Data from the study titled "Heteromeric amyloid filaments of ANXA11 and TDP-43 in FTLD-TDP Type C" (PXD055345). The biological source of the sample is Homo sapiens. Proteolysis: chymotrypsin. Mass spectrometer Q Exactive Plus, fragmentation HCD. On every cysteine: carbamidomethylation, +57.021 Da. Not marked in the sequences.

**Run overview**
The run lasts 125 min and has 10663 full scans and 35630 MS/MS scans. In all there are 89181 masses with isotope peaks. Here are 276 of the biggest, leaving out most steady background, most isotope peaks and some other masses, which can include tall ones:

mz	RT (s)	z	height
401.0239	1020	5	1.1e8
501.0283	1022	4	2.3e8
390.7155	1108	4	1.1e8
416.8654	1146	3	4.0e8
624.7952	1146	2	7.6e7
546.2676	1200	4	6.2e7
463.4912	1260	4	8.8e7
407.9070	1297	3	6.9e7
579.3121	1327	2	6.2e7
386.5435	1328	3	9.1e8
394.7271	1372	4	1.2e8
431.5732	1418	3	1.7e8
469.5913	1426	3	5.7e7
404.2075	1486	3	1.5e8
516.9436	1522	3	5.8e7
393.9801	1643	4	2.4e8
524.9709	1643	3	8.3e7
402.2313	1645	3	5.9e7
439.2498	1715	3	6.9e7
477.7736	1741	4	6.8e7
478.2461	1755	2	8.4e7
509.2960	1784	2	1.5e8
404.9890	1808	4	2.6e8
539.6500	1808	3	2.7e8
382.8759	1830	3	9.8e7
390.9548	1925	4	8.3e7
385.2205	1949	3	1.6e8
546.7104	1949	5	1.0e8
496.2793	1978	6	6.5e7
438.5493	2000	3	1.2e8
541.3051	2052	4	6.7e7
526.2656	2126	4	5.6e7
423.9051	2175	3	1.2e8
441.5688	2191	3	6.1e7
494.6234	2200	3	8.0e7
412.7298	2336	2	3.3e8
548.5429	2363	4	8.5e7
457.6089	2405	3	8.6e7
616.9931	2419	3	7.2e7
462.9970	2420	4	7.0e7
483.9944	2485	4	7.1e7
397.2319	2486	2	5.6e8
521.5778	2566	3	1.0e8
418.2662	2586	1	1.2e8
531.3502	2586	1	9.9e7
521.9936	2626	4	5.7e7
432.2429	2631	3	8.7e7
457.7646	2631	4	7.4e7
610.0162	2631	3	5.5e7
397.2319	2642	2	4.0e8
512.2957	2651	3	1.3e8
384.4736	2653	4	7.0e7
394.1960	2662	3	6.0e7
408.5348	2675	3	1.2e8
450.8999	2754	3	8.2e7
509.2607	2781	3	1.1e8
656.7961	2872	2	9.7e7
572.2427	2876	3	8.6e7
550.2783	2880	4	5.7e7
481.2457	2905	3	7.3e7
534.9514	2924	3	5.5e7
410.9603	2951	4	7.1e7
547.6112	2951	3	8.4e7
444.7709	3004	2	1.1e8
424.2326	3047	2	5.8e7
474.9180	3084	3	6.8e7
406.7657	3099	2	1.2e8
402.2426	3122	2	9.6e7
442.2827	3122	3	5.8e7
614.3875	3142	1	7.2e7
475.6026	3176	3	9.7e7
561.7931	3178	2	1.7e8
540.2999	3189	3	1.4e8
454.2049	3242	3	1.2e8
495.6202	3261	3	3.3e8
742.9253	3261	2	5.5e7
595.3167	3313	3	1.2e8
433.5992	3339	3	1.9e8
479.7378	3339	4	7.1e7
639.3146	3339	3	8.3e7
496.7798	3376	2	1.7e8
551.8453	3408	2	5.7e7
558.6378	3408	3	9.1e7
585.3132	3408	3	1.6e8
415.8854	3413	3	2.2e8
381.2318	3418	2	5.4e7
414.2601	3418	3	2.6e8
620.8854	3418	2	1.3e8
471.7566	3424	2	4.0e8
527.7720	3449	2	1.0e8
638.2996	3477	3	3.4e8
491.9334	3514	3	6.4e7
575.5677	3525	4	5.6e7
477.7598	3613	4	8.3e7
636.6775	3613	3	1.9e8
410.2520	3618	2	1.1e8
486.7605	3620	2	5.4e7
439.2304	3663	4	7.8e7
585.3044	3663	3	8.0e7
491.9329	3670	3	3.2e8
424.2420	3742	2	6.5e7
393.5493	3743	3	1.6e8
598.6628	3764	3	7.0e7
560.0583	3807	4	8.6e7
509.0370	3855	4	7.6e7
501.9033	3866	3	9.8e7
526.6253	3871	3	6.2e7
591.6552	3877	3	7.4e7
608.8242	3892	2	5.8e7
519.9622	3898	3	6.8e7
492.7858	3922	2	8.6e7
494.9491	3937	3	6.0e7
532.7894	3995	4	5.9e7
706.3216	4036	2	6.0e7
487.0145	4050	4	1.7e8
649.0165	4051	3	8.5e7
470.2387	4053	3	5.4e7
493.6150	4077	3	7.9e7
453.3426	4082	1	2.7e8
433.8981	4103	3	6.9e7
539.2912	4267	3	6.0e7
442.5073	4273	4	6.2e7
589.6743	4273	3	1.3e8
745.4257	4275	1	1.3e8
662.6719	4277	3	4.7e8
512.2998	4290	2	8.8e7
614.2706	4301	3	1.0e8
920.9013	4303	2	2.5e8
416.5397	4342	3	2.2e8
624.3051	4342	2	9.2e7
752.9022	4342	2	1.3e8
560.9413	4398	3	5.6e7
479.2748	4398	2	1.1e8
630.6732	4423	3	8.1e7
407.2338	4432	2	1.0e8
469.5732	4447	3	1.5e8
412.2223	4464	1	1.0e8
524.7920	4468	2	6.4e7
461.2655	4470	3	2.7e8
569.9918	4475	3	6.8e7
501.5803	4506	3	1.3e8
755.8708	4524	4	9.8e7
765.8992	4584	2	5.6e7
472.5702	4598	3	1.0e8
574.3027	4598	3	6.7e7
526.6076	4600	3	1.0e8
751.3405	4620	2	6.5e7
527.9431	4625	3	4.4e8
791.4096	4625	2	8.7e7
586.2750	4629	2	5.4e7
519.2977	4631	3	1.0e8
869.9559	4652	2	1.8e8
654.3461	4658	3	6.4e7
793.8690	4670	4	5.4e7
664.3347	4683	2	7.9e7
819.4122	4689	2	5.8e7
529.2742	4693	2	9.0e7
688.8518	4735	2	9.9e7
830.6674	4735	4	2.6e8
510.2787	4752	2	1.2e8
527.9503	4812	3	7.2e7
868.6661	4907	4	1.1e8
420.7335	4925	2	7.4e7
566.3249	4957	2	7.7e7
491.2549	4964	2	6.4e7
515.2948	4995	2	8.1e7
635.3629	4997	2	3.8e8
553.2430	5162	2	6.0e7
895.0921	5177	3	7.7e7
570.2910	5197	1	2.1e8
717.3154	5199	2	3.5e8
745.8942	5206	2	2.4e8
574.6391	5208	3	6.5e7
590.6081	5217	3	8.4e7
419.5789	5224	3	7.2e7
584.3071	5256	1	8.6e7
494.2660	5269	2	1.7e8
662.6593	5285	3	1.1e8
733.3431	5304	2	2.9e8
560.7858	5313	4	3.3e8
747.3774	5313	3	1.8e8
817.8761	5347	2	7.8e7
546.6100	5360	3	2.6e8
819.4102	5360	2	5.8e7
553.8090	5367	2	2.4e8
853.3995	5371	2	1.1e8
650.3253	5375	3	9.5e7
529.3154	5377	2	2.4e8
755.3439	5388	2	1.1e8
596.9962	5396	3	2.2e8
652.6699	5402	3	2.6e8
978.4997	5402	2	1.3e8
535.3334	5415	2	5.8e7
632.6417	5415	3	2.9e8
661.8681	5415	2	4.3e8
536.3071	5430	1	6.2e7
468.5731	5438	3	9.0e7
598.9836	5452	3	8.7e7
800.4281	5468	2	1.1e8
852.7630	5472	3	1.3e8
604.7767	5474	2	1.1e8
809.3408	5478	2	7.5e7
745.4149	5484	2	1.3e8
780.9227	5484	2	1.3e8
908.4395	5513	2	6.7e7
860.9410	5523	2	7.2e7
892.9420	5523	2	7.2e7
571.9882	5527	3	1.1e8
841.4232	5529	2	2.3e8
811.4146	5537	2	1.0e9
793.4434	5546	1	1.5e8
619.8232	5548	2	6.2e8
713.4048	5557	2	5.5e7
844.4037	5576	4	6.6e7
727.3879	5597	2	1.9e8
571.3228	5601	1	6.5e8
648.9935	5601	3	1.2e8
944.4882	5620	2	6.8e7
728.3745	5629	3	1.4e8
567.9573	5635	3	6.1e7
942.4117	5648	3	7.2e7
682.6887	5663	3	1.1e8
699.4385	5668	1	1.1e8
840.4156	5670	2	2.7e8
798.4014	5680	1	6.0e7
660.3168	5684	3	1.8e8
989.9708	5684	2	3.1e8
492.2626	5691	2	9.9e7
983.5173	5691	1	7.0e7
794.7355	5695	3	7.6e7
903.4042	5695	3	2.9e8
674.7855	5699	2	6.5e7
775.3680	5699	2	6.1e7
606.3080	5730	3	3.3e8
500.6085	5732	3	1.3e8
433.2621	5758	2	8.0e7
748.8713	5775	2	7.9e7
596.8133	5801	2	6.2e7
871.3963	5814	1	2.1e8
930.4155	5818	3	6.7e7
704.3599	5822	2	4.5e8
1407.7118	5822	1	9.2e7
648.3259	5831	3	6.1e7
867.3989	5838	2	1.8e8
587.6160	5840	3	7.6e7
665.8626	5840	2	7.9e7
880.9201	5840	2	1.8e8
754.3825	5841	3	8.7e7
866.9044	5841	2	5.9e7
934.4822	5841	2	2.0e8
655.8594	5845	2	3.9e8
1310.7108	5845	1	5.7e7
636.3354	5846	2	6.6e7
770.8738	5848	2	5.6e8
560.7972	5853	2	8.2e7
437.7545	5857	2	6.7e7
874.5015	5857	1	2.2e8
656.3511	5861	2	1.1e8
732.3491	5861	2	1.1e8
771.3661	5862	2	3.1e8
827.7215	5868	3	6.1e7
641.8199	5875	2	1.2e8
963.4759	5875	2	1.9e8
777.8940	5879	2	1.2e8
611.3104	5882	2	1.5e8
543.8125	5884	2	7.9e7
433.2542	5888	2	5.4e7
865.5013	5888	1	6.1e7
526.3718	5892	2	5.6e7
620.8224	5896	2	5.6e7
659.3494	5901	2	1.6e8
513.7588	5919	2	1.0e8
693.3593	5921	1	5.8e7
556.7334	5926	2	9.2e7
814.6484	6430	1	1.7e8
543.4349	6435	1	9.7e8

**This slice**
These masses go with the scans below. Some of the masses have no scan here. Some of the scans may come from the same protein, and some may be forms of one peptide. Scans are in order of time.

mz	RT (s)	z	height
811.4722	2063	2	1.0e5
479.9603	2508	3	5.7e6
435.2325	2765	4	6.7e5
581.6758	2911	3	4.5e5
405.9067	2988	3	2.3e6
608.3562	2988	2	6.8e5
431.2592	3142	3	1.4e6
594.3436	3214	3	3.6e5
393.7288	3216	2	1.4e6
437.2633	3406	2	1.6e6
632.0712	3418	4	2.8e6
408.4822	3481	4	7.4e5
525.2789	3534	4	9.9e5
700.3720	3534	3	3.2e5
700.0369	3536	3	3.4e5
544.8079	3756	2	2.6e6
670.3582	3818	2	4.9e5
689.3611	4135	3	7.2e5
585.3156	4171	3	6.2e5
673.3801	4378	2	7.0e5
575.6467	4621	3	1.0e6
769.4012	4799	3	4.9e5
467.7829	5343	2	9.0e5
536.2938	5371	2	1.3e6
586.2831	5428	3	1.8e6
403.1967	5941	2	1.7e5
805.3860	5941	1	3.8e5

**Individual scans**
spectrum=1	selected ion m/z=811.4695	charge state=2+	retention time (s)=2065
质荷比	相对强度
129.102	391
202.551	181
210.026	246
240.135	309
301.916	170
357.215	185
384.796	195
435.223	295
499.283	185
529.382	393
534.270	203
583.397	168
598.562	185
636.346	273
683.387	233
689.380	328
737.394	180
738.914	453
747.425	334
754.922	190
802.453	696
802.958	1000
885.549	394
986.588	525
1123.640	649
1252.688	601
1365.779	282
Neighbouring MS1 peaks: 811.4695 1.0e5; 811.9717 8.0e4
Annotated peaks: 802.958 = precursor-NH3^2+, 802.453 = precursor-H2O^2+, 1123.640 = y9, 1252.688 = y10, 986.588 = y8, 738.914 = y12-NH3^2+, 885.549 = y7, 529.382 = y4, 747.425 = y12^2+, 689.380 = b11^2+, 240.135 = b2-NH3, 1365.779 = y11, 636.346 = b5, 683.387 = y11^2+, 499.283 = b4, 737.394 = b6
Ranking:
#1 KQIEHTLNEKRIL: 99%
Source protein: cAMP-dependent protein kinase catalytic subunit alpha (PRKACA, P17612) (or a close relative)

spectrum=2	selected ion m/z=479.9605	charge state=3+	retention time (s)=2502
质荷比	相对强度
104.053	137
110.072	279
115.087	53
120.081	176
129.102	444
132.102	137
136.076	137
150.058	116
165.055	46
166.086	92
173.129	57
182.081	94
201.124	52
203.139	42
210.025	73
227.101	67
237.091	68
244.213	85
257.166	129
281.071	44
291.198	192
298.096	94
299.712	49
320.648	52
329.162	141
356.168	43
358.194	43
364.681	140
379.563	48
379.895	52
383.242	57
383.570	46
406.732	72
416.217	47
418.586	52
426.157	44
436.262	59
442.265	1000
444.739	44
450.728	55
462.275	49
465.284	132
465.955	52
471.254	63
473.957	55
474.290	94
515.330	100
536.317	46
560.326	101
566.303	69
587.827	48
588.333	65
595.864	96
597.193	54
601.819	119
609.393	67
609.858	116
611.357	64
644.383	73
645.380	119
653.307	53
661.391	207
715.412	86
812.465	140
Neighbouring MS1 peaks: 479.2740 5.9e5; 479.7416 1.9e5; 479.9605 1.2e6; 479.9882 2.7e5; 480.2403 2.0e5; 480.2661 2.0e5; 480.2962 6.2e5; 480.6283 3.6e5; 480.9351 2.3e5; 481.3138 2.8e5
Annotated peaks: 661.391 = y12-NH3^2+, 812.465 = y8, 132.102 = y1, 257.166 = b4^2+, 645.380 = b12-NH3^2+, 609.858 = b11-NH3^2+, 560.326 = b10-NH3^2+, 515.330 = y5, 474.290 = precursor-H2O^3+ 13C, 715.412 = y7, 406.732 = y8^2+, 173.129 = a2, 473.957 = precursor-H2O^3+, 201.124 = b2, 462.275 = b8^2+, 203.139 = y2
Ranking:
#1 VTRRIPAEGRVAL: 99%
Source protein: Glyoxylate reductase/hydroxypyruvate reductase (GRHPR, Q9UBQ7)

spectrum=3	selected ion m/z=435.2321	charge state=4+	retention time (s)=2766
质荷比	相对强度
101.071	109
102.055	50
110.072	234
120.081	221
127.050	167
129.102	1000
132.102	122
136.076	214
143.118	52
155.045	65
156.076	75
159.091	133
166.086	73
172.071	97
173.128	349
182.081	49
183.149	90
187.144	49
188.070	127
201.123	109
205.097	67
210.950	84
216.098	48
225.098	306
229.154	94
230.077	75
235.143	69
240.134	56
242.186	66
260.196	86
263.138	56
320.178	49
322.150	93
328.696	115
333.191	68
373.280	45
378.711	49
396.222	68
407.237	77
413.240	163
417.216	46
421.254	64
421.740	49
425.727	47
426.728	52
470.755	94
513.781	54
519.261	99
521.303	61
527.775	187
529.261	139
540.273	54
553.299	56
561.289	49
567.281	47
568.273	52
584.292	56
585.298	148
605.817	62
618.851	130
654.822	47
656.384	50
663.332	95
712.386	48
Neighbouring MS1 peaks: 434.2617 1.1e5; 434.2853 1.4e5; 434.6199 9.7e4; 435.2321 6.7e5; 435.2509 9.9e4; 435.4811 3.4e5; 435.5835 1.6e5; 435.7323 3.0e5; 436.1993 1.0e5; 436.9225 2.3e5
Annotated peaks: 110.072 = H immonium, 527.775 = y8^2+, 413.240 = y6^2+, 585.298 = b6, 159.091 = W immonium, 519.261 = y8-NH3^2+, 172.071 = b2, 663.332 = y11^2+, 470.755 = y7^2+, 333.191 = y2, 396.222 = b4-NH3, 205.097 = y1, 155.045 = b2-NH3, 605.817 = y10^2+, 584.292 = y4, 568.273 = b6-NH3, 712.386 = y5, 654.822 = y11-NH3^2+
Ranking:
#1 GNLKN(+0.98)GVNDIKNHKW: 95%
Source protein: cAMP-dependent protein kinase catalytic subunit alpha (PRKACA, P17612)

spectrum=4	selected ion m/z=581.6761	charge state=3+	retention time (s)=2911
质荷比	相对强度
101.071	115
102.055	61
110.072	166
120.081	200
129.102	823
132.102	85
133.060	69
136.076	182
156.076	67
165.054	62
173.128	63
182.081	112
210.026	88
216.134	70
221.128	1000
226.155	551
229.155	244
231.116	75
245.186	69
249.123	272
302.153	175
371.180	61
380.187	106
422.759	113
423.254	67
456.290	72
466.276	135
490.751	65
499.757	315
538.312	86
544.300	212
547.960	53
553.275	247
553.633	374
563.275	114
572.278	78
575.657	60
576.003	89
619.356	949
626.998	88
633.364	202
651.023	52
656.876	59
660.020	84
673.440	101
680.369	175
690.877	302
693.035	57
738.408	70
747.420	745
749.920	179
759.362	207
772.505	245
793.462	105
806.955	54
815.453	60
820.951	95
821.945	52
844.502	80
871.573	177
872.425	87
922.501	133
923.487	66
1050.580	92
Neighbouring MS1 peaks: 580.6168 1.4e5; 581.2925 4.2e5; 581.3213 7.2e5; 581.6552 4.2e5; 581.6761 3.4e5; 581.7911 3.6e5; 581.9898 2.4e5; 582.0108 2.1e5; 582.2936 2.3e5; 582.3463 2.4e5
Annotated peaks: 772.505 = y7, 759.362 = b7, 749.920 = b14^2+, 871.573 = y8, 101.071 = Q immonium, 380.187 = b7^2+, 673.440 = y6, 576.003 = precursor-NH3^3+, 132.102 = y1, 245.186 = y2, 102.055 = E immonium, 371.180 = b7-H2O^2+
Ranking:
#1 SGTKQQEIVVSRGKIL: 90%
Source protein: Splicing factor 3B subunit 3 (SF3B3, Q15393)

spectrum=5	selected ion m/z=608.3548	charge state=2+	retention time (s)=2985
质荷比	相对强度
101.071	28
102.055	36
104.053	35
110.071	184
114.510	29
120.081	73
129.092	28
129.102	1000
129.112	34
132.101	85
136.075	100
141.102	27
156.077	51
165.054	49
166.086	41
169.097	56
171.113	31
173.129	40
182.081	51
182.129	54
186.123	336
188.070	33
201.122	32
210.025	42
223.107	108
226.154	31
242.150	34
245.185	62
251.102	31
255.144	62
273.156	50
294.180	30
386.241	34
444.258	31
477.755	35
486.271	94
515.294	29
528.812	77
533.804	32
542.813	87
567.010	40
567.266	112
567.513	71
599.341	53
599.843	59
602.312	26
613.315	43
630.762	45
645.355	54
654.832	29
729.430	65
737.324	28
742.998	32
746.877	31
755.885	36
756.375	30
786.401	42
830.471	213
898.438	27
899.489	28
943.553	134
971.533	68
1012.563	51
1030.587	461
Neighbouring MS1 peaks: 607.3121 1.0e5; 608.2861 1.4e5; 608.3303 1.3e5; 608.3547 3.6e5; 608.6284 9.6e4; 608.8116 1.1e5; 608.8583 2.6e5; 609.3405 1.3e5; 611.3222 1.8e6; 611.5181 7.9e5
Annotated peaks: 1030.587 = y9, 186.123 = b2, 830.471 = y7, 943.553 = y8, 486.271 = b9^2+, 542.813 = b10^2+, 132.101 = y1, 971.533 = b9, 729.430 = y6, 255.144 = b3-H2O, 245.185 = y2, 599.843 = precursor-NH3^2+, 169.097 = b2-NH3, 599.341 = precursor-H2O^2+, 1012.563 = y9-H2O, 273.156 = b3, 173.129 = internal SL-CO, 102.055 = E immonium, 477.755 = b9-NH3^2+, 129.112 = R immonium, 242.150 = internal QL, 386.241 = b4, 533.804 = b10-H2O^2+, 201.122 = internal SL, 101.071 = Q immonium
Ranking:
#1 GKSLTERAQLL: 99%
Source protein: Phospholipid-transporting ATPase IA (ATP8A1, Q9Y2Q0)

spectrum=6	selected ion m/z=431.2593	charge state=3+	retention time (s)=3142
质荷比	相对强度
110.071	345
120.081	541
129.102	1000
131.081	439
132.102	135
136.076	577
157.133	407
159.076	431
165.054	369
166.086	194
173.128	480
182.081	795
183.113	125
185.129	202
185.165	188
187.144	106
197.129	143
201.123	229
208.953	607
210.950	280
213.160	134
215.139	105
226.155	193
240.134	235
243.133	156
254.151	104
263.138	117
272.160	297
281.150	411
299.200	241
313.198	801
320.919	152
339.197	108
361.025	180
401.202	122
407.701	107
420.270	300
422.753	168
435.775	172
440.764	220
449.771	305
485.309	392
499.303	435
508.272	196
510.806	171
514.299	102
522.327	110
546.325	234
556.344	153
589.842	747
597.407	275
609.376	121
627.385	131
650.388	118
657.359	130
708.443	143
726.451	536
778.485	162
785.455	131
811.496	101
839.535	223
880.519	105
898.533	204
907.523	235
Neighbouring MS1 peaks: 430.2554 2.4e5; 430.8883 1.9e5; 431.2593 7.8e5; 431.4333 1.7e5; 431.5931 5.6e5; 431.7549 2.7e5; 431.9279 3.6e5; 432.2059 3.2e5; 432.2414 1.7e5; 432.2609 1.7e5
Annotated peaks: 182.081 = y1, 589.842 = y10^2+, 136.076 = Y immonium, 173.128 = a2, 281.150 = y2, 449.771 = b8^2+, 272.160 = b3, 907.523 = y7, 546.325 = y9^2+, 201.123 = b2, 440.764 = b8-H2O^2+, 898.533 = b8, 510.806 = y8^2+, 778.485 = y6, 183.113 = b2-H2O, 401.202 = internal SAIE, 650.388 = y5, 263.138 = y2-H2O, 522.327 = y4, 880.519 = b8-H2O, 254.151 = b3-H2O, 514.299 = internal EKQK
Ranking:
#1 ISAIEKQKLVY: 99%
Source protein: Splicing factor 3B subunit 3 (SF3B3, Q15393)

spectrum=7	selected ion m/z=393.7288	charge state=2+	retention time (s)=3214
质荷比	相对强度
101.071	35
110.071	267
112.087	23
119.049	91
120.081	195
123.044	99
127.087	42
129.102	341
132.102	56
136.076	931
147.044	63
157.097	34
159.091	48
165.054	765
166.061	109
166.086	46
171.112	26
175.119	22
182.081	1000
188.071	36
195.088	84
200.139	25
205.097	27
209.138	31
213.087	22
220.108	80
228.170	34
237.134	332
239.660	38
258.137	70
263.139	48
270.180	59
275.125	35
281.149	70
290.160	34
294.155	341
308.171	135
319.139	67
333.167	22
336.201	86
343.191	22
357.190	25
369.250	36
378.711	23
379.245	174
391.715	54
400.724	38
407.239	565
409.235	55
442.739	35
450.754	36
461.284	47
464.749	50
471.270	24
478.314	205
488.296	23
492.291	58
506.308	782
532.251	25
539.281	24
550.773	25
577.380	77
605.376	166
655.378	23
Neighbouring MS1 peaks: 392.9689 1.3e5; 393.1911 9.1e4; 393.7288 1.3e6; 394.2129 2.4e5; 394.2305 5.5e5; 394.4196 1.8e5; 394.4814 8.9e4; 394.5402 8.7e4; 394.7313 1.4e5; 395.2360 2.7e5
Annotated peaks: 182.081 = y1, 136.076 = Y immonium, 506.308 = b5, 407.239 = b4, 294.155 = b3, 237.134 = b2, 110.071 = H immonium, 478.314 = a5, 379.245 = a4, 605.376 = b6, 308.171 = internal HGI, 195.088 = internal HG, 577.380 = a6, 281.149 = y2, 270.180 = internal GIV, 263.139 = y2-H2O, 369.250 = internal GIVV, 209.138 = a2, 171.112 = internal GI, 488.296 = b5-H2O
Ranking:
#1 VHGIVVY: 75%
#2 HGVIVVY: 5%
Source protein: Phospholipid-transporting ATPase IA (ATP8A1, Q9Y2Q0), if the peptide is right

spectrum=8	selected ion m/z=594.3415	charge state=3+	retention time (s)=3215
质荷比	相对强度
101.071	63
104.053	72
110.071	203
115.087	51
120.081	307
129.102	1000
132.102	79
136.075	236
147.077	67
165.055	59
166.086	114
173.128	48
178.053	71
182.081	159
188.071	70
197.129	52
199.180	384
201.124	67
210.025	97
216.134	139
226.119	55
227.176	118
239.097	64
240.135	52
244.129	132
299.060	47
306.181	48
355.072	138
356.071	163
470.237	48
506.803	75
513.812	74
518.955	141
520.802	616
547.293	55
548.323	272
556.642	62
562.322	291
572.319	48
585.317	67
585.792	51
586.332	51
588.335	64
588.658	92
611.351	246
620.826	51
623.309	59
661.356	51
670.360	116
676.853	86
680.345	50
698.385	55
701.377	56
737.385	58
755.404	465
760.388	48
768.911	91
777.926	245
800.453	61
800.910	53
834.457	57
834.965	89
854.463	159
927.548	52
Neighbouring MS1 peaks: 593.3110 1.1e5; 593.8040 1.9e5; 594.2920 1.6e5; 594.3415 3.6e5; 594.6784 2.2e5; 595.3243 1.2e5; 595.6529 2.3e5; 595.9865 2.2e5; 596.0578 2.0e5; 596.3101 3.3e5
Annotated peaks: 755.404 = y7, 199.180 = a2, 611.351 = y5, 777.926 = y14^2+, 854.463 = y8, 518.955 = y14^3+, 244.129 = internal VGS, 227.176 = b2, 670.360 = y12^2+, 588.658 = precursor-NH3^3+, 768.911 = y14-H2O^2+, 834.965 = y15^2+ 13C, 132.102 = y1, 513.812 = b9^2+, 588.335 = precursor-H2O^3+, 737.385 = y7-H2O, 834.457 = y15^2+, 547.293 = y10-H2O^2+, 226.119 = internal VGS-H2O, 698.385 = y6, 927.548 = b8, 620.826 = y11^2+, 661.356 = y12-H2O^2+, 306.181 = y5^2+, 470.237 = internal SPER
Ranking:
#1 LLSKVEEKVGSPERPL: 99%
Source protein: Histone acetyltransferase KAT7 (KAT7, O95251)

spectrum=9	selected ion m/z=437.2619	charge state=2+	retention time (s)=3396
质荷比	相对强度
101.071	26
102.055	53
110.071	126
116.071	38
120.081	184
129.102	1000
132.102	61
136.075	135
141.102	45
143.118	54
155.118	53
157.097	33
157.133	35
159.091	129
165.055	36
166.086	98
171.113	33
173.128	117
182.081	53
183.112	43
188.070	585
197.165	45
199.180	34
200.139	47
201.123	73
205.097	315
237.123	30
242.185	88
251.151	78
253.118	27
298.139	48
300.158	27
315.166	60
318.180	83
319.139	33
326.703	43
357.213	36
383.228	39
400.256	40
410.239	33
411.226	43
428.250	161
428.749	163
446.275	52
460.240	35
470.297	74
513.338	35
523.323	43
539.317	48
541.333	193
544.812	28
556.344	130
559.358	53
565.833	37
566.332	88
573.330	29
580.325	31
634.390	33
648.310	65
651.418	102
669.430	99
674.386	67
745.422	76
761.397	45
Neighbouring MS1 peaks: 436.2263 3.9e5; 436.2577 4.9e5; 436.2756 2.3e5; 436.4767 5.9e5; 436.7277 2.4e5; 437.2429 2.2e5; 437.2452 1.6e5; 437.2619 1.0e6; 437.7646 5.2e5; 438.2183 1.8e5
Annotated peaks: 205.097 = y1, 428.749 = precursor-NH3^2+, 428.250 = b4, 556.344 = b5, 159.091 = W immonium, 651.418 = b6-H2O, 669.430 = b6, 318.180 = y2, 745.422 = y6, 470.297 = internal DIKI, 674.386 = y5, 315.166 = b3, 559.358 = y4, 446.275 = y3, 539.317 = b5-NH3, 298.139 = b3-NH3, 200.139 = b2, 326.703 = b6-NH3^2+, 183.112 = b2-NH3, 411.226 = b4-NH3, 400.256 = a4, 357.213 = internal DIK, 410.239 = b4-H2O
Ranking:
#1 KADIKIW: 99%
Source protein: Phospholipid-transporting ATPase IA (ATP8A1, Q9Y2Q0) (or a close relative)

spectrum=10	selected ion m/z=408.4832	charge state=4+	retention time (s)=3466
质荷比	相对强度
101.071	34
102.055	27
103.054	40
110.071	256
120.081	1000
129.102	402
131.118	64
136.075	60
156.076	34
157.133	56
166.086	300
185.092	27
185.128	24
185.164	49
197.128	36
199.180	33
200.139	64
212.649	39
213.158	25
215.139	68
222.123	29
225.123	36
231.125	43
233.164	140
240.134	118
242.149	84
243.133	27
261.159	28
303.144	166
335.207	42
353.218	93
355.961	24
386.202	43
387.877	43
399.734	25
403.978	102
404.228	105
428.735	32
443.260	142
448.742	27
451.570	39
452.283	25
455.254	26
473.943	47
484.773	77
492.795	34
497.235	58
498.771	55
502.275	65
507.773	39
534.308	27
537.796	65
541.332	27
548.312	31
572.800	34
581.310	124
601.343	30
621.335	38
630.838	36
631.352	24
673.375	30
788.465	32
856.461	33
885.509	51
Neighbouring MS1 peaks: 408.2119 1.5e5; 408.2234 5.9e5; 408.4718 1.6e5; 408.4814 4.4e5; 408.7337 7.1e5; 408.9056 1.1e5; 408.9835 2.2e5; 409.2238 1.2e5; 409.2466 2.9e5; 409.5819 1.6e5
Annotated peaks: 120.081 = F immonium, 166.086 = y1, 110.071 = H immonium, 303.144 = y2, 581.310 = y10^2+, 240.134 = b2-H2O, 404.228 = precursor-NH3^4+, 403.978 = precursor-H2O^4+, 353.218 = b3-H2O, 537.796 = y9^2+, 185.164 = internal IV-CO, 387.877 = y10^3+, 630.838 = y11^2+, 572.800 = y10-NH3^2+, 102.055 = a1, 185.092 = internal PS, 452.283 = b4-H2O, 213.158 = internal IV
Ranking:
#1 EKIVSGKVRFPSHF: 90%
Source protein: cAMP-dependent protein kinase catalytic subunit alpha (PRKACA, P17612) (or a close relative)

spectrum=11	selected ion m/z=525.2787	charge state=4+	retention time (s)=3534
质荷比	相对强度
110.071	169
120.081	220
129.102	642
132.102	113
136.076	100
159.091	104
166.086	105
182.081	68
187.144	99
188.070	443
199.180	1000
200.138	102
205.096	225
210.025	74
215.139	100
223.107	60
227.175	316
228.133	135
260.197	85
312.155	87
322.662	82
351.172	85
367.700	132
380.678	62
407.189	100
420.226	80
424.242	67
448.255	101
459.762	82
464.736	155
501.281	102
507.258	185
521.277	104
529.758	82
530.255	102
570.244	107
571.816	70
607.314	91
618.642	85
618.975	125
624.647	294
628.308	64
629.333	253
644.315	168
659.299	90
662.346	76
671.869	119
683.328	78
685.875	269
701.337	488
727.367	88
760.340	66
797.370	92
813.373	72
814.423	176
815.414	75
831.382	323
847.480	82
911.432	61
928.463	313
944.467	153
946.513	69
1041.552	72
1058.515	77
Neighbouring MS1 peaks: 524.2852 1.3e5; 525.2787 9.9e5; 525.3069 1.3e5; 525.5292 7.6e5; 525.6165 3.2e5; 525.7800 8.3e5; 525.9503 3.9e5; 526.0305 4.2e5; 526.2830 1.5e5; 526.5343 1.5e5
Annotated peaks: 199.180 = a2, 701.337 = y6, 227.175 = b2, 928.463 = y8, 624.647 = y17^3+, 507.258 = y4, 814.423 = y7, 110.071 = H immonium, 644.315 = y5, 464.736 = y8^2+, 228.133 = internal IN, 132.102 = y1, 521.277 = y9^2+, 200.138 = internal IN-CO, 215.139 = internal LT, 187.144 = internal LT-CO, 607.314 = y11^2+, 260.197 = y2, 351.172 = y6^2+, 322.662 = y5^2+, 420.226 = y3, 683.328 = y6-H2O, 662.346 = y18^3+, 1041.552 = y9, 911.432 = y8-NH3
Ranking:
#1 ILTGDKQETAINIGHSCKL: 99%
Source protein: Phospholipid-transporting ATPase IA (ATP8A1, Q9Y2Q0)

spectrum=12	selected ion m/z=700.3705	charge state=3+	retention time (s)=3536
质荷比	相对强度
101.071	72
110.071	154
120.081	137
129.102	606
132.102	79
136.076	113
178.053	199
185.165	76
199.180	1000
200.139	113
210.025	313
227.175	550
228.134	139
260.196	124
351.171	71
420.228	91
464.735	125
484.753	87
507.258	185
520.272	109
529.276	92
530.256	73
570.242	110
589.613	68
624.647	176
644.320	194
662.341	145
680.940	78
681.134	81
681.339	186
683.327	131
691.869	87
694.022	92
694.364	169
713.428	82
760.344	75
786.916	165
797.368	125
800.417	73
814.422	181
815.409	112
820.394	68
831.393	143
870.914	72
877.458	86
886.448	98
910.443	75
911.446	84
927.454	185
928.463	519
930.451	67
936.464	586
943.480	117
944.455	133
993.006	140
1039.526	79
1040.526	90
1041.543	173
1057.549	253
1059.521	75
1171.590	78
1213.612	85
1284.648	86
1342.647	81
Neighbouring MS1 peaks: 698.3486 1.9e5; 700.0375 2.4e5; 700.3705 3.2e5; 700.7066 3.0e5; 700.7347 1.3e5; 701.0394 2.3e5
Annotated peaks: 199.180 = a2, 936.464 = y17^2+, 227.175 = b2, 928.463 = y8, 1057.549 = b10, 644.320 = y5, 927.454 = y17-H2O^2+, 507.258 = y4, 814.422 = y7, 624.647 = y17^3+, 1041.543 = y9, 694.364 = precursor-NH3^3+, 110.071 = H immonium, 662.341 = y18^3+, 993.006 = y18^2+, 228.134 = internal IN, 683.327 = y6-H2O, 464.735 = y8^2+, 260.196 = y2, 200.139 = internal IN-CO, 520.272 = b10-H2O^2+, 529.276 = b10^2+, 420.228 = y3, 1040.526 = b10-NH3, 484.753 = b9-H2O^2+, 132.102 = y1, 101.071 = Q immonium, 351.171 = y6^2+
Ranking:
#1 ILTGDKQETAINIGHSCKL as its M+1 isotope: 99%
Source protein: Phospholipid-transporting ATPase IA (ATP8A1, Q9Y2Q0)

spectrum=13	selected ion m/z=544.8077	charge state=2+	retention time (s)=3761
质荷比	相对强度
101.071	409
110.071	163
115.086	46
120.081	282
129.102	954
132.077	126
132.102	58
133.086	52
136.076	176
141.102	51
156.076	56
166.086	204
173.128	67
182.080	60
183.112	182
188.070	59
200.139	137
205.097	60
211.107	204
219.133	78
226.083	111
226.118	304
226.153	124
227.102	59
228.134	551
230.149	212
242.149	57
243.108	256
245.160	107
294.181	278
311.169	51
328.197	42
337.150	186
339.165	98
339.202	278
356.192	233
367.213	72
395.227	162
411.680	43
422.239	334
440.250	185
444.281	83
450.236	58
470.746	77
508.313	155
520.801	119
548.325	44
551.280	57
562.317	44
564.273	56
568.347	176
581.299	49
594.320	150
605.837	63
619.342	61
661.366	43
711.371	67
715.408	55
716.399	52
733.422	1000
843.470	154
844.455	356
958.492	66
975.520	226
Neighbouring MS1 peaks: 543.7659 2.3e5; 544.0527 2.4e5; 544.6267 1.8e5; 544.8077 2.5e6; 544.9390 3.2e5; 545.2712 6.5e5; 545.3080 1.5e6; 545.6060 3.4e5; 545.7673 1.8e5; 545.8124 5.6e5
Annotated peaks: 733.422 = y6, 228.134 = b2, 101.071 = Q immonium, 844.455 = y7-NH3, 422.239 = y7-H2O^2+, 226.118 = internal QP, 120.081 = F immonium, 294.181 = y2, 339.202 = internal PQL, 243.108 = internal NQ, 356.192 = b3, 975.520 = y8, 230.149 = internal TK, 166.086 = y1, 211.107 = b2-NH3, 440.250 = internal PQLT, 568.347 = internal PQLTK, 395.227 = y3, 508.313 = y4, 843.470 = y7-H2O, 200.139 = a2, 339.165 = b3-NH3, 367.213 = y6^2+, 958.492 = y8-NH3, 619.342 = y5-NH3, 242.149 = internal QL, 564.273 = b5-NH3, 715.408 = y6-H2O, 716.399 = y6-NH3, 581.299 = b5, 328.197 = a3
Ranking:
#1 INQPQLTKF: 99%
Source protein: Phospholipid-transporting ATPase IA (ATP8A1, Q9Y2Q0)

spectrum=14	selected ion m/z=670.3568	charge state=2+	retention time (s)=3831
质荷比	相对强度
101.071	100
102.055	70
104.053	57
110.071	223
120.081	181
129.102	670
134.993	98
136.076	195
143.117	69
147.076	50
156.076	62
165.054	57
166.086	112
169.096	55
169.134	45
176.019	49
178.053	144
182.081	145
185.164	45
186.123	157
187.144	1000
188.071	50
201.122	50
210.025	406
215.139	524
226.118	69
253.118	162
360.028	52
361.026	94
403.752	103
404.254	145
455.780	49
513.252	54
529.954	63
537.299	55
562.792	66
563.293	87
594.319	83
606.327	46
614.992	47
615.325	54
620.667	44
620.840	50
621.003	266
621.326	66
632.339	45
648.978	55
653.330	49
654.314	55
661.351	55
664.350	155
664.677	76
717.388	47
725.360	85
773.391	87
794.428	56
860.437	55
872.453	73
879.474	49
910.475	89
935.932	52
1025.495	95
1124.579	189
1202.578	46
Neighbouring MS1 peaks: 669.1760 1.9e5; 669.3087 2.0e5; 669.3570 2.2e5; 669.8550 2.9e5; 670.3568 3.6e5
Annotated peaks: 187.144 = a2, 215.139 = b2, 1124.579 = y11, 120.081 = F immonium, 253.118 = y2, 166.086 = y1, 1025.495 = y10, 910.475 = y9, 563.293 = y11^2+ 13C, 725.360 = y7, 594.319 = y6, 562.792 = y11^2+, 104.053 = M immonium, 661.351 = precursor-NH3^2+, 537.299 = y5, 513.252 = y10^2+
Ranking:
#1 TIVDGKMGKGVSF as its M+1 isotope: 99%
Source protein: Mitochondrial inner membrane m-AAA protease component paraplegin (SPG7, Q9UQ90)

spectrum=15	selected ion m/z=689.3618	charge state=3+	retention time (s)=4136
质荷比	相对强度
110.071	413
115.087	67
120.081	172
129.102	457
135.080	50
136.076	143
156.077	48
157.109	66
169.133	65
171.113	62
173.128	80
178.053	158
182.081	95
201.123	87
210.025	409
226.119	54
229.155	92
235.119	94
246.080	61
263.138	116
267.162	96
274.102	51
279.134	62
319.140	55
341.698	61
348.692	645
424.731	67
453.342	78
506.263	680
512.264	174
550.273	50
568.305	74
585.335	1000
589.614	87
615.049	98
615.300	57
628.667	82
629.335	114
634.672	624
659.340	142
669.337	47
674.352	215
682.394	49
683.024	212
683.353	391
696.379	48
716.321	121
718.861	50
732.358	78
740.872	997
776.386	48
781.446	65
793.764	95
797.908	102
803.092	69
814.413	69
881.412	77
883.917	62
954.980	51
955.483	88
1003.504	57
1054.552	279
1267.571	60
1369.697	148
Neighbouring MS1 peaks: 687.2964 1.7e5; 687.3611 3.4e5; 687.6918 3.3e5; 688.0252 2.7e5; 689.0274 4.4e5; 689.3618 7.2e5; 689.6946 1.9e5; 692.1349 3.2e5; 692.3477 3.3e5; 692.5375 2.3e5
Annotated peaks: 585.335 = b5, 740.872 = y13^2+, 506.263 = y8^2+, 348.692 = y5^2+, 683.353 = precursor-NH3^3+, 1054.552 = b10, 683.024 = precursor-H2O^3+, 1369.697 = b13, 136.076 = Y immonium, 182.081 = y1, 955.483 = y17^2+ 13C, 201.123 = internal TV, 173.128 = internal TV-CO, 732.358 = y13-NH3^2+, 881.412 = y7-NH3, 568.305 = b5-NH3, 341.698 = b6^2+, 274.102 = internal TGD, 954.980 = y17^2+, 682.394 = b6, 696.379 = y5
Ranking:
#1 RTVLDPVTGDLSDTRTRY as its M+1 isotope: 90%
Source protein: Splicing factor 3B subunit 3 (SF3B3, Q15393)

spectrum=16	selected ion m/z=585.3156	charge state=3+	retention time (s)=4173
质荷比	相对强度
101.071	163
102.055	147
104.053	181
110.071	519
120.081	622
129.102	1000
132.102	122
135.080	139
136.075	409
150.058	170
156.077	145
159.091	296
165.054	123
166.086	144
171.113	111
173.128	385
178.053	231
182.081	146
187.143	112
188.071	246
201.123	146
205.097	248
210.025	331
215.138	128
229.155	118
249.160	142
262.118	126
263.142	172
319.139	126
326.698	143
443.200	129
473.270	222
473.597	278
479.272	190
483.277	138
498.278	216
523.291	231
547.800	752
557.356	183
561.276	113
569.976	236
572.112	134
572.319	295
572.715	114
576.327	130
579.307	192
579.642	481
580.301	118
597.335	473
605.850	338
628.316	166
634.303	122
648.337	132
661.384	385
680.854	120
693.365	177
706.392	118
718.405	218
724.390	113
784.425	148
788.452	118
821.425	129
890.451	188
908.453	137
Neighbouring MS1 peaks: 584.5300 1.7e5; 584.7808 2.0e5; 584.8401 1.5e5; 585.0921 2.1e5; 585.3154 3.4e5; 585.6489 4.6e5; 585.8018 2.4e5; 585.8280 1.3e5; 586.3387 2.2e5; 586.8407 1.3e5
Annotated peaks: 547.800 = b9^2+, 579.642 = precursor-NH3^3+, 597.335 = b10^2+, 661.384 = b11^2+, 159.091 = W immonium, 205.097 = y1, 718.405 = b12^2+, 579.307 = precursor-H2O^3+, 102.055 = E immonium, 326.698 = b5^2+, 483.277 = b8^2+, 319.139 = y3, 262.118 = y2, 706.392 = b6-NH3, 561.276 = y5
Ranking:
#1 RRLPEAIEEVKNGGW: 99%
Source protein: Glyoxylate reductase/hydroxypyruvate reductase (GRHPR, Q9UBQ7)

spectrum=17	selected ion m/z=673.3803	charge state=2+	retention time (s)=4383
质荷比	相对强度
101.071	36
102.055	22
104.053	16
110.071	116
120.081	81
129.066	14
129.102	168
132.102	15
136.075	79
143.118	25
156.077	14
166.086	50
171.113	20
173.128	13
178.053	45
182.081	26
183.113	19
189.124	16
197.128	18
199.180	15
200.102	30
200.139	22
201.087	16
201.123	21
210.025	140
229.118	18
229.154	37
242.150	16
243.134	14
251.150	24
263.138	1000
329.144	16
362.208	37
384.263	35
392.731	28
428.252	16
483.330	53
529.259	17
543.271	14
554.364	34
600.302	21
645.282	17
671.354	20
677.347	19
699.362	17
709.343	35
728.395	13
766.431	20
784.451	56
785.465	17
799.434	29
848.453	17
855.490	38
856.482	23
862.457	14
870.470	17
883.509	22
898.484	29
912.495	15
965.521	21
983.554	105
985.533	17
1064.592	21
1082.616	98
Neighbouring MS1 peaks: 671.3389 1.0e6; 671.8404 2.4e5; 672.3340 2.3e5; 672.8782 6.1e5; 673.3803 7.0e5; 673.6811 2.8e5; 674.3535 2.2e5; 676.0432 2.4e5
Annotated peaks: 263.138 = y2, 983.554 = b10, 1082.616 = b11, 120.081 = F immonium, 784.451 = b8, 483.330 = b5, 166.086 = y1, 855.490 = b9, 362.208 = y3, 101.071 = Q immonium, 384.263 = b4, 554.364 = b6, 200.102 = internal AQ, 392.731 = b8^2+, 143.118 = internal AV-CO, 200.139 = internal AK, 102.055 = E immonium, 1064.592 = b11-H2O, 766.431 = b8-H2O, 171.113 = internal AV, 197.128 = internal VP, 428.252 = b9^2+, 329.144 = internal EAQ, 201.087 = internal EA, 242.150 = internal AVA
Ranking:
#1 LAKAVATEAQVPF as its M+1 isotope: 99%
Source protein: Mitochondrial inner membrane m-AAA protease component paraplegin (SPG7, Q9UQ90)

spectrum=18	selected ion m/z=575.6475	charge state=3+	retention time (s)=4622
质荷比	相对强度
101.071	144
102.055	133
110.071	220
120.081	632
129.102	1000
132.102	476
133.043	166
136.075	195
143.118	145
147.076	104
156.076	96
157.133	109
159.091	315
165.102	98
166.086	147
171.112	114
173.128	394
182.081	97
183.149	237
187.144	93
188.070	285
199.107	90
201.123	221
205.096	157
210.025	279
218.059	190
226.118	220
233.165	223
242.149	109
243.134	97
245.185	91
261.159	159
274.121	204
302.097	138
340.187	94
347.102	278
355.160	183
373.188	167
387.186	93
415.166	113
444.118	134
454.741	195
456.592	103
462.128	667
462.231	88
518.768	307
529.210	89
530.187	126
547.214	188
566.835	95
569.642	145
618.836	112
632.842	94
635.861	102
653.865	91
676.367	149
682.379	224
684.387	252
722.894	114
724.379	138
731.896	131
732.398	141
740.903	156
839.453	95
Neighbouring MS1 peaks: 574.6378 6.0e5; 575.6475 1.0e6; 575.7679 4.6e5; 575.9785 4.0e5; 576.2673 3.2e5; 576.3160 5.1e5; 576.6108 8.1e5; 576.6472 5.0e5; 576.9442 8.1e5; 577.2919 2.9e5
Annotated peaks: 132.102 = y1, 684.387 = y13^2+, 569.642 = precursor-H2O^3+, 101.071 = a1, 724.379 = b15-H2O^2+, 102.055 = E immonium, 242.149 = y2-H2O, 635.861 = y12^2+, 243.134 = y2-NH3
Ranking:
#1 QAASPDEGALVRAAKQL: 60%
Source protein: Phospholipid-transporting ATPase IA (ATP8A1, Q9Y2Q0), if the peptide is right

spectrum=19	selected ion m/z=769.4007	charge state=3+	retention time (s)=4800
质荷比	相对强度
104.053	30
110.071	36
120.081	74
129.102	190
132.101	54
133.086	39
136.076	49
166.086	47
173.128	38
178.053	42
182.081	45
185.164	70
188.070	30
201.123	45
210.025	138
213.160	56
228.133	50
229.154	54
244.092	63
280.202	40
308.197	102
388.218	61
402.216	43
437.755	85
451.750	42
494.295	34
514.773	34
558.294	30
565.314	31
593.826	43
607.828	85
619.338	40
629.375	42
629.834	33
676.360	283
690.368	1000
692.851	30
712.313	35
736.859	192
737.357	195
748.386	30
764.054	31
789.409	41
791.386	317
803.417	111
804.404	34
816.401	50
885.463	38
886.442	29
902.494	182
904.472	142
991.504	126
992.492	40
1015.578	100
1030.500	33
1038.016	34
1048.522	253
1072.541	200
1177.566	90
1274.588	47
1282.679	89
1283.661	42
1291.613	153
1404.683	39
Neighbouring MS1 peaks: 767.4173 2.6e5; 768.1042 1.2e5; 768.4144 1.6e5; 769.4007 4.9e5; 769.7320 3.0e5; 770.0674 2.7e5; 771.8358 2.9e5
Annotated peaks: 791.386 = y7, 676.360 = y6, 1048.522 = y10, 129.102 = b2^2+, 902.494 = b8, 1291.613 = y12, 904.472 = y8, 991.504 = y9, 1015.578 = b9, 1177.566 = y11, 185.164 = internal IV-CO, 244.092 = internal NE, 213.160 = internal IV, 132.101 = y1, 228.133 = internal IN, 1274.588 = y12-NH3, 201.123 = internal SL, 402.216 = b7^2+, 451.750 = b8^2+, 619.338 = y5, 1404.683 = y13, 173.128 = internal SL-CO, 885.463 = b8-NH3, 629.834 = b11^2+, 565.314 = b10^2+, 692.851 = b13-H2O^2+, 104.053 = M immonium, 886.442 = b17-NH3^2+
Ranking:
#1 KKNMGMIVINEGSLDGTRETL: 99%
Source protein: Phospholipid-transporting ATPase IA (ATP8A1, Q9Y2Q0)

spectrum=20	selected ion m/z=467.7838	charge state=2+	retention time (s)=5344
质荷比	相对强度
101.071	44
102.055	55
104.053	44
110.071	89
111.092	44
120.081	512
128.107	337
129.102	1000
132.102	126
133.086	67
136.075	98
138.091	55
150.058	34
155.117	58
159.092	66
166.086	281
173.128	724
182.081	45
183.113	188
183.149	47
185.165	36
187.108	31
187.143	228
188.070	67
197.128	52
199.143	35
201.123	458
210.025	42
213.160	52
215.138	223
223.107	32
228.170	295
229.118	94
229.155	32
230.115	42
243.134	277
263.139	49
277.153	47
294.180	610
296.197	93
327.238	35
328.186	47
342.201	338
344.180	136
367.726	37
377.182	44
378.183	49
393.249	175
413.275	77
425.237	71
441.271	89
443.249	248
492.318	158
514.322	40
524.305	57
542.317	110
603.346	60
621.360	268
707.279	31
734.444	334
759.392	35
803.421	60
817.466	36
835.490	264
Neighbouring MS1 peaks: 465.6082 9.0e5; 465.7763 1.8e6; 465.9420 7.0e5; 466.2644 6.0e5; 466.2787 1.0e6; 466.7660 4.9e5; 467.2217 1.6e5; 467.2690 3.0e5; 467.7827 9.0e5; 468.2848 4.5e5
Annotated peaks: 173.128 = a2, 294.180 = y2, 120.081 = F immonium, 201.123 = b2, 342.201 = internal LEV, 734.444 = y6, 228.170 = internal VK, 166.086 = y1, 243.134 = internal LE, 621.360 = y5, 835.490 = y7, 443.249 = b4, 187.143 = internal TL-CO, 215.138 = internal TL, 183.113 = b2-H2O, 393.249 = y3, 492.318 = y4, 344.180 = internal TLE, 542.317 = b5, 229.118 = internal EV, 296.197 = b3-H2O, 441.271 = internal LEVV, 425.237 = b4-H2O, 603.346 = y5-H2O, 524.305 = b5-H2O, 102.055 = E immonium, 197.128 = internal TL-H2O, 277.153 = y2-NH3, 328.186 = internal EVV, 514.322 = a5, 367.726 = y6^2+, 327.238 = internal VVK, 199.143 = internal VV
Ranking:
#1 VTLEVVKF: 99%
Source protein: Phospholipid-transporting ATPase IA (ATP8A1, Q9Y2Q0)

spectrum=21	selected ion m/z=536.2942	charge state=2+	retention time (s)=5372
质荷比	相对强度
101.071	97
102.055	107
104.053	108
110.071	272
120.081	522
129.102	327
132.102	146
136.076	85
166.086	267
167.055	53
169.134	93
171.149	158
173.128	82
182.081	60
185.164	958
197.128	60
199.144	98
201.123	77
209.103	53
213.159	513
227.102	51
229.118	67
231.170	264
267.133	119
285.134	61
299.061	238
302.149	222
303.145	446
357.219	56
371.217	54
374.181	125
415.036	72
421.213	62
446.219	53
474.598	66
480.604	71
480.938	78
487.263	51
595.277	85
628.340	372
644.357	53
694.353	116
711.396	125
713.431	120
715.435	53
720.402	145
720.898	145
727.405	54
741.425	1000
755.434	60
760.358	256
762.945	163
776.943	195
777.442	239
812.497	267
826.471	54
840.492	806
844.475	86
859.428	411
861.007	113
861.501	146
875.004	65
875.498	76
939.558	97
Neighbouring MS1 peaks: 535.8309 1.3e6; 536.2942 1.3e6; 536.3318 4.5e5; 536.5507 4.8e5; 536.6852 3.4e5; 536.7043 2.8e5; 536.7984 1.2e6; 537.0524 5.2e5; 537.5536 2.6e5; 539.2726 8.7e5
Annotated peaks: 185.164 = a2, 120.081 = F immonium, 213.159 = b2, 303.145 = y2, 859.428 = y8, 110.071 = H immonium, 166.086 = y1, 760.358 = y7, 374.181 = y3, 421.213 = y8-H2O^2+, 285.134 = y2-H2O, 487.263 = y4
Ranking:
#1 LVVGTDLAHF: 99%
Source protein: Intraflagellar transport protein 140 homolog (IFT140, Q96RY7)

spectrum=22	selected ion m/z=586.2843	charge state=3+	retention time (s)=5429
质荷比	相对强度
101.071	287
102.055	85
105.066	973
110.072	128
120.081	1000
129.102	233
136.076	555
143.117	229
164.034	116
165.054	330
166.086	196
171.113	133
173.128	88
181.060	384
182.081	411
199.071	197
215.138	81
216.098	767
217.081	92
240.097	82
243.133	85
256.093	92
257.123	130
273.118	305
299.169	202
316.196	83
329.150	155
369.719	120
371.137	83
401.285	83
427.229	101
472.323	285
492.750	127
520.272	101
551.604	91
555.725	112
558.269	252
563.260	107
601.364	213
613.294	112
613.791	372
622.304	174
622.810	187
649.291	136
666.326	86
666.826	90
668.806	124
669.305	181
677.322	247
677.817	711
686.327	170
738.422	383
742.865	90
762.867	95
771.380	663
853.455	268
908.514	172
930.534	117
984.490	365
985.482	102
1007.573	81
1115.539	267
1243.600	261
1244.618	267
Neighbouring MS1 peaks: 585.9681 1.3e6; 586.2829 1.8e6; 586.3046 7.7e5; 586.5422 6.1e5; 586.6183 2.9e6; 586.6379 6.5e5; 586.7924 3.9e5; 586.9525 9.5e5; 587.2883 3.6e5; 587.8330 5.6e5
Annotated peaks: 216.098 = b2, 677.817 = y11-NH3^2+, 771.380 = y13^2+, 738.422 = y6, 613.791 = y10-NH3^2+, 984.490 = y8, 273.118 = b3, 101.071 = Q immonium, 472.323 = y4, 853.455 = y7, 1115.539 = y9, 1243.600 = y10, 558.269 = y9^2+, 677.322 = y11-H2O^2+, 143.117 = internal GL-CO, 601.364 = y5, 299.169 = internal QGL, 199.071 = b2-NH3, 622.810 = y10^2+ 13C, 622.304 = y10^2+, 686.327 = y11^2+, 171.113 = internal GL, 257.123 = internal QQ, 110.072 = H immonium, 492.750 = y8^2+, 369.719 = y6^2+, 613.294 = y10-H2O^2+, 427.229 = y7^2+, 762.867 = y13-NH3^2+, 256.093 = b3-NH3, 742.865 = y12^2+, 102.055 = E immonium, 401.285 = y3
Ranking:
#1 SQGLQQMMDHEARLL: 99%
Source protein: Mitochondrial inner membrane m-AAA protease component paraplegin (SPG7, Q9UQ90)

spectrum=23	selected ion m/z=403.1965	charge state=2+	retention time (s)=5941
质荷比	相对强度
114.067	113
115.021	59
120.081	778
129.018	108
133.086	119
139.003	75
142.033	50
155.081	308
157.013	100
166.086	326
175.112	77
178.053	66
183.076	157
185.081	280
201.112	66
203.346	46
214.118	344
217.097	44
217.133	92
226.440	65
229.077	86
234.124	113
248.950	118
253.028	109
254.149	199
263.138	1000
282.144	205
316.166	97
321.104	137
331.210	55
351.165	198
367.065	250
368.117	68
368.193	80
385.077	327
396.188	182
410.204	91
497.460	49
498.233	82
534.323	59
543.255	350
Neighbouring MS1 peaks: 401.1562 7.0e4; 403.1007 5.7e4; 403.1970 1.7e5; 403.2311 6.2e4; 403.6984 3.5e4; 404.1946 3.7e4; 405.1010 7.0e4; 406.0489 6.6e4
Annotated peaks: 263.138 = y2, 120.081 = F immonium, 543.255 = b5, 214.118 = internal VN, 166.086 = y1, 155.081 = a2, 282.144 = b3, 254.149 = a3, 396.188 = b4, 183.076 = b2, 410.204 = y3, 368.193 = a4
Ranking:
#1 (-17.03)-QAVNFPF: 90%
Source protein: cAMP-dependent protein kinase catalytic subunit alpha (PRKACA, P17612) (or a close relative)

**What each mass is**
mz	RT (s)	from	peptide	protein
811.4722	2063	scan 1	KQIEHTLNEKRIL	PRKACA (or a close relative)
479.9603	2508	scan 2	VTRRIPAEGRVAL	GRHPR
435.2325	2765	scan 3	GNLKN(+0.98)GVNDIKNHKW	PRKACA
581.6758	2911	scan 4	SGTKQQEIVVSRGKIL	SF3B3
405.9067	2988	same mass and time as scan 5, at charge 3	GKSLTERAQLL	ATP8A1
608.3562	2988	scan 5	GKSLTERAQLL	ATP8A1
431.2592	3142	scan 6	ISAIEKQKLVY	SF3B3
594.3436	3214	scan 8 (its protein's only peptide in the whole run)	LLSKVEEKVGSPERPL	KAT7 (rests on one peptide)
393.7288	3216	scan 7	VHGIVVY (uncertain)	ATP8A1, if the peptide is right
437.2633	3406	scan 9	KADIKIW	ATP8A1 (or a close relative)
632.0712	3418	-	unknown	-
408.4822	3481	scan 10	EKIVSGKVRFPSHF	PRKACA (or a close relative)
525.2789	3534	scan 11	ILTGDKQETAINIGHSCKL	ATP8A1
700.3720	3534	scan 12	ILTGDKQETAINIGHSCKL as its M+1 isotope	ATP8A1
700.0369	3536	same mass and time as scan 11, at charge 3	ILTGDKQETAINIGHSCKL	ATP8A1
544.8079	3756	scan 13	INQPQLTKF	ATP8A1
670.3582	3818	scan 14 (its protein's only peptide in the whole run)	TIVDGKMGKGVSF as its M+1 isotope	SPG7 (rests on one peptide)
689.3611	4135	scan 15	RTVLDPVTGDLSDTRTRY as its M+1 isotope	SF3B3
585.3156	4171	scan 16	RRLPEAIEEVKNGGW	GRHPR
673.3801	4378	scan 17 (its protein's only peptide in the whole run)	LAKAVATEAQVPF as its M+1 isotope	SPG7 (rests on one peptide)
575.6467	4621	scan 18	QAASPDEGALVRAAKQL (uncertain)	ATP8A1, if the peptide is right
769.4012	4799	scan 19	KKNMGMIVINEGSLDGTRETL	ATP8A1
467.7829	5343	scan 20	VTLEVVKF	ATP8A1
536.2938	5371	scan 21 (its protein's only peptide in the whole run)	LVVGTDLAHF	IFT140 (rests on one peptide)
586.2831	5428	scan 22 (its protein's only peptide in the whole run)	SQGLQQMMDHEARLL	SPG7 (rests on one peptide)
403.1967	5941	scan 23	(-17.03)-QAVNFPF	PRKACA (or a close relative)
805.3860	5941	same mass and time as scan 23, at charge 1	(-17.03)-QAVNFPF	PRKACA (or a close relative)

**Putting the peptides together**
- Scans 1, 3, 10 and 23: 4 peptides of cAMP-dependent protein kinase catalytic subunit alpha (PRKACA, P17612). These scans cover residues 84-103, 249-262 and 283-297 of its 351 residues. 3 of the peptides could also come from a close relative.
- Scans 2 and 16: 2 peptides of Glyoxylate reductase/hydroxypyruvate reductase (GRHPR, Q9UBQ7). These scans cover residues 11-23 and 124-138 of its 328 residues.
- Scans 4, 6 and 15: 3 peptides of Splicing factor 3B subunit 3 (SF3B3, Q15393). These scans cover residues 23-38, 132-142 and 676-693 of its 1217 residues.
- Scans 5, 9, 11, 12, 13, 19 and 20: 6 peptides of Phospholipid-transporting ATPase IA (ATP8A1, Q9Y2Q0). These scans cover residues 41-49, 361-368, 676-701, 703-723 and 1100-1110 of its 1164 residues. 1 of the peptides could also come from a close relative. Scans 7 and 18 may belong here too.
- Scans 14, 17 and 22: 3 peptides of Mitochondrial inner membrane m-AAA protease component paraplegin (SPG7, Q9UQ90). These scans cover residues 296-308, 358-370 and 692-706 of its 795 residues.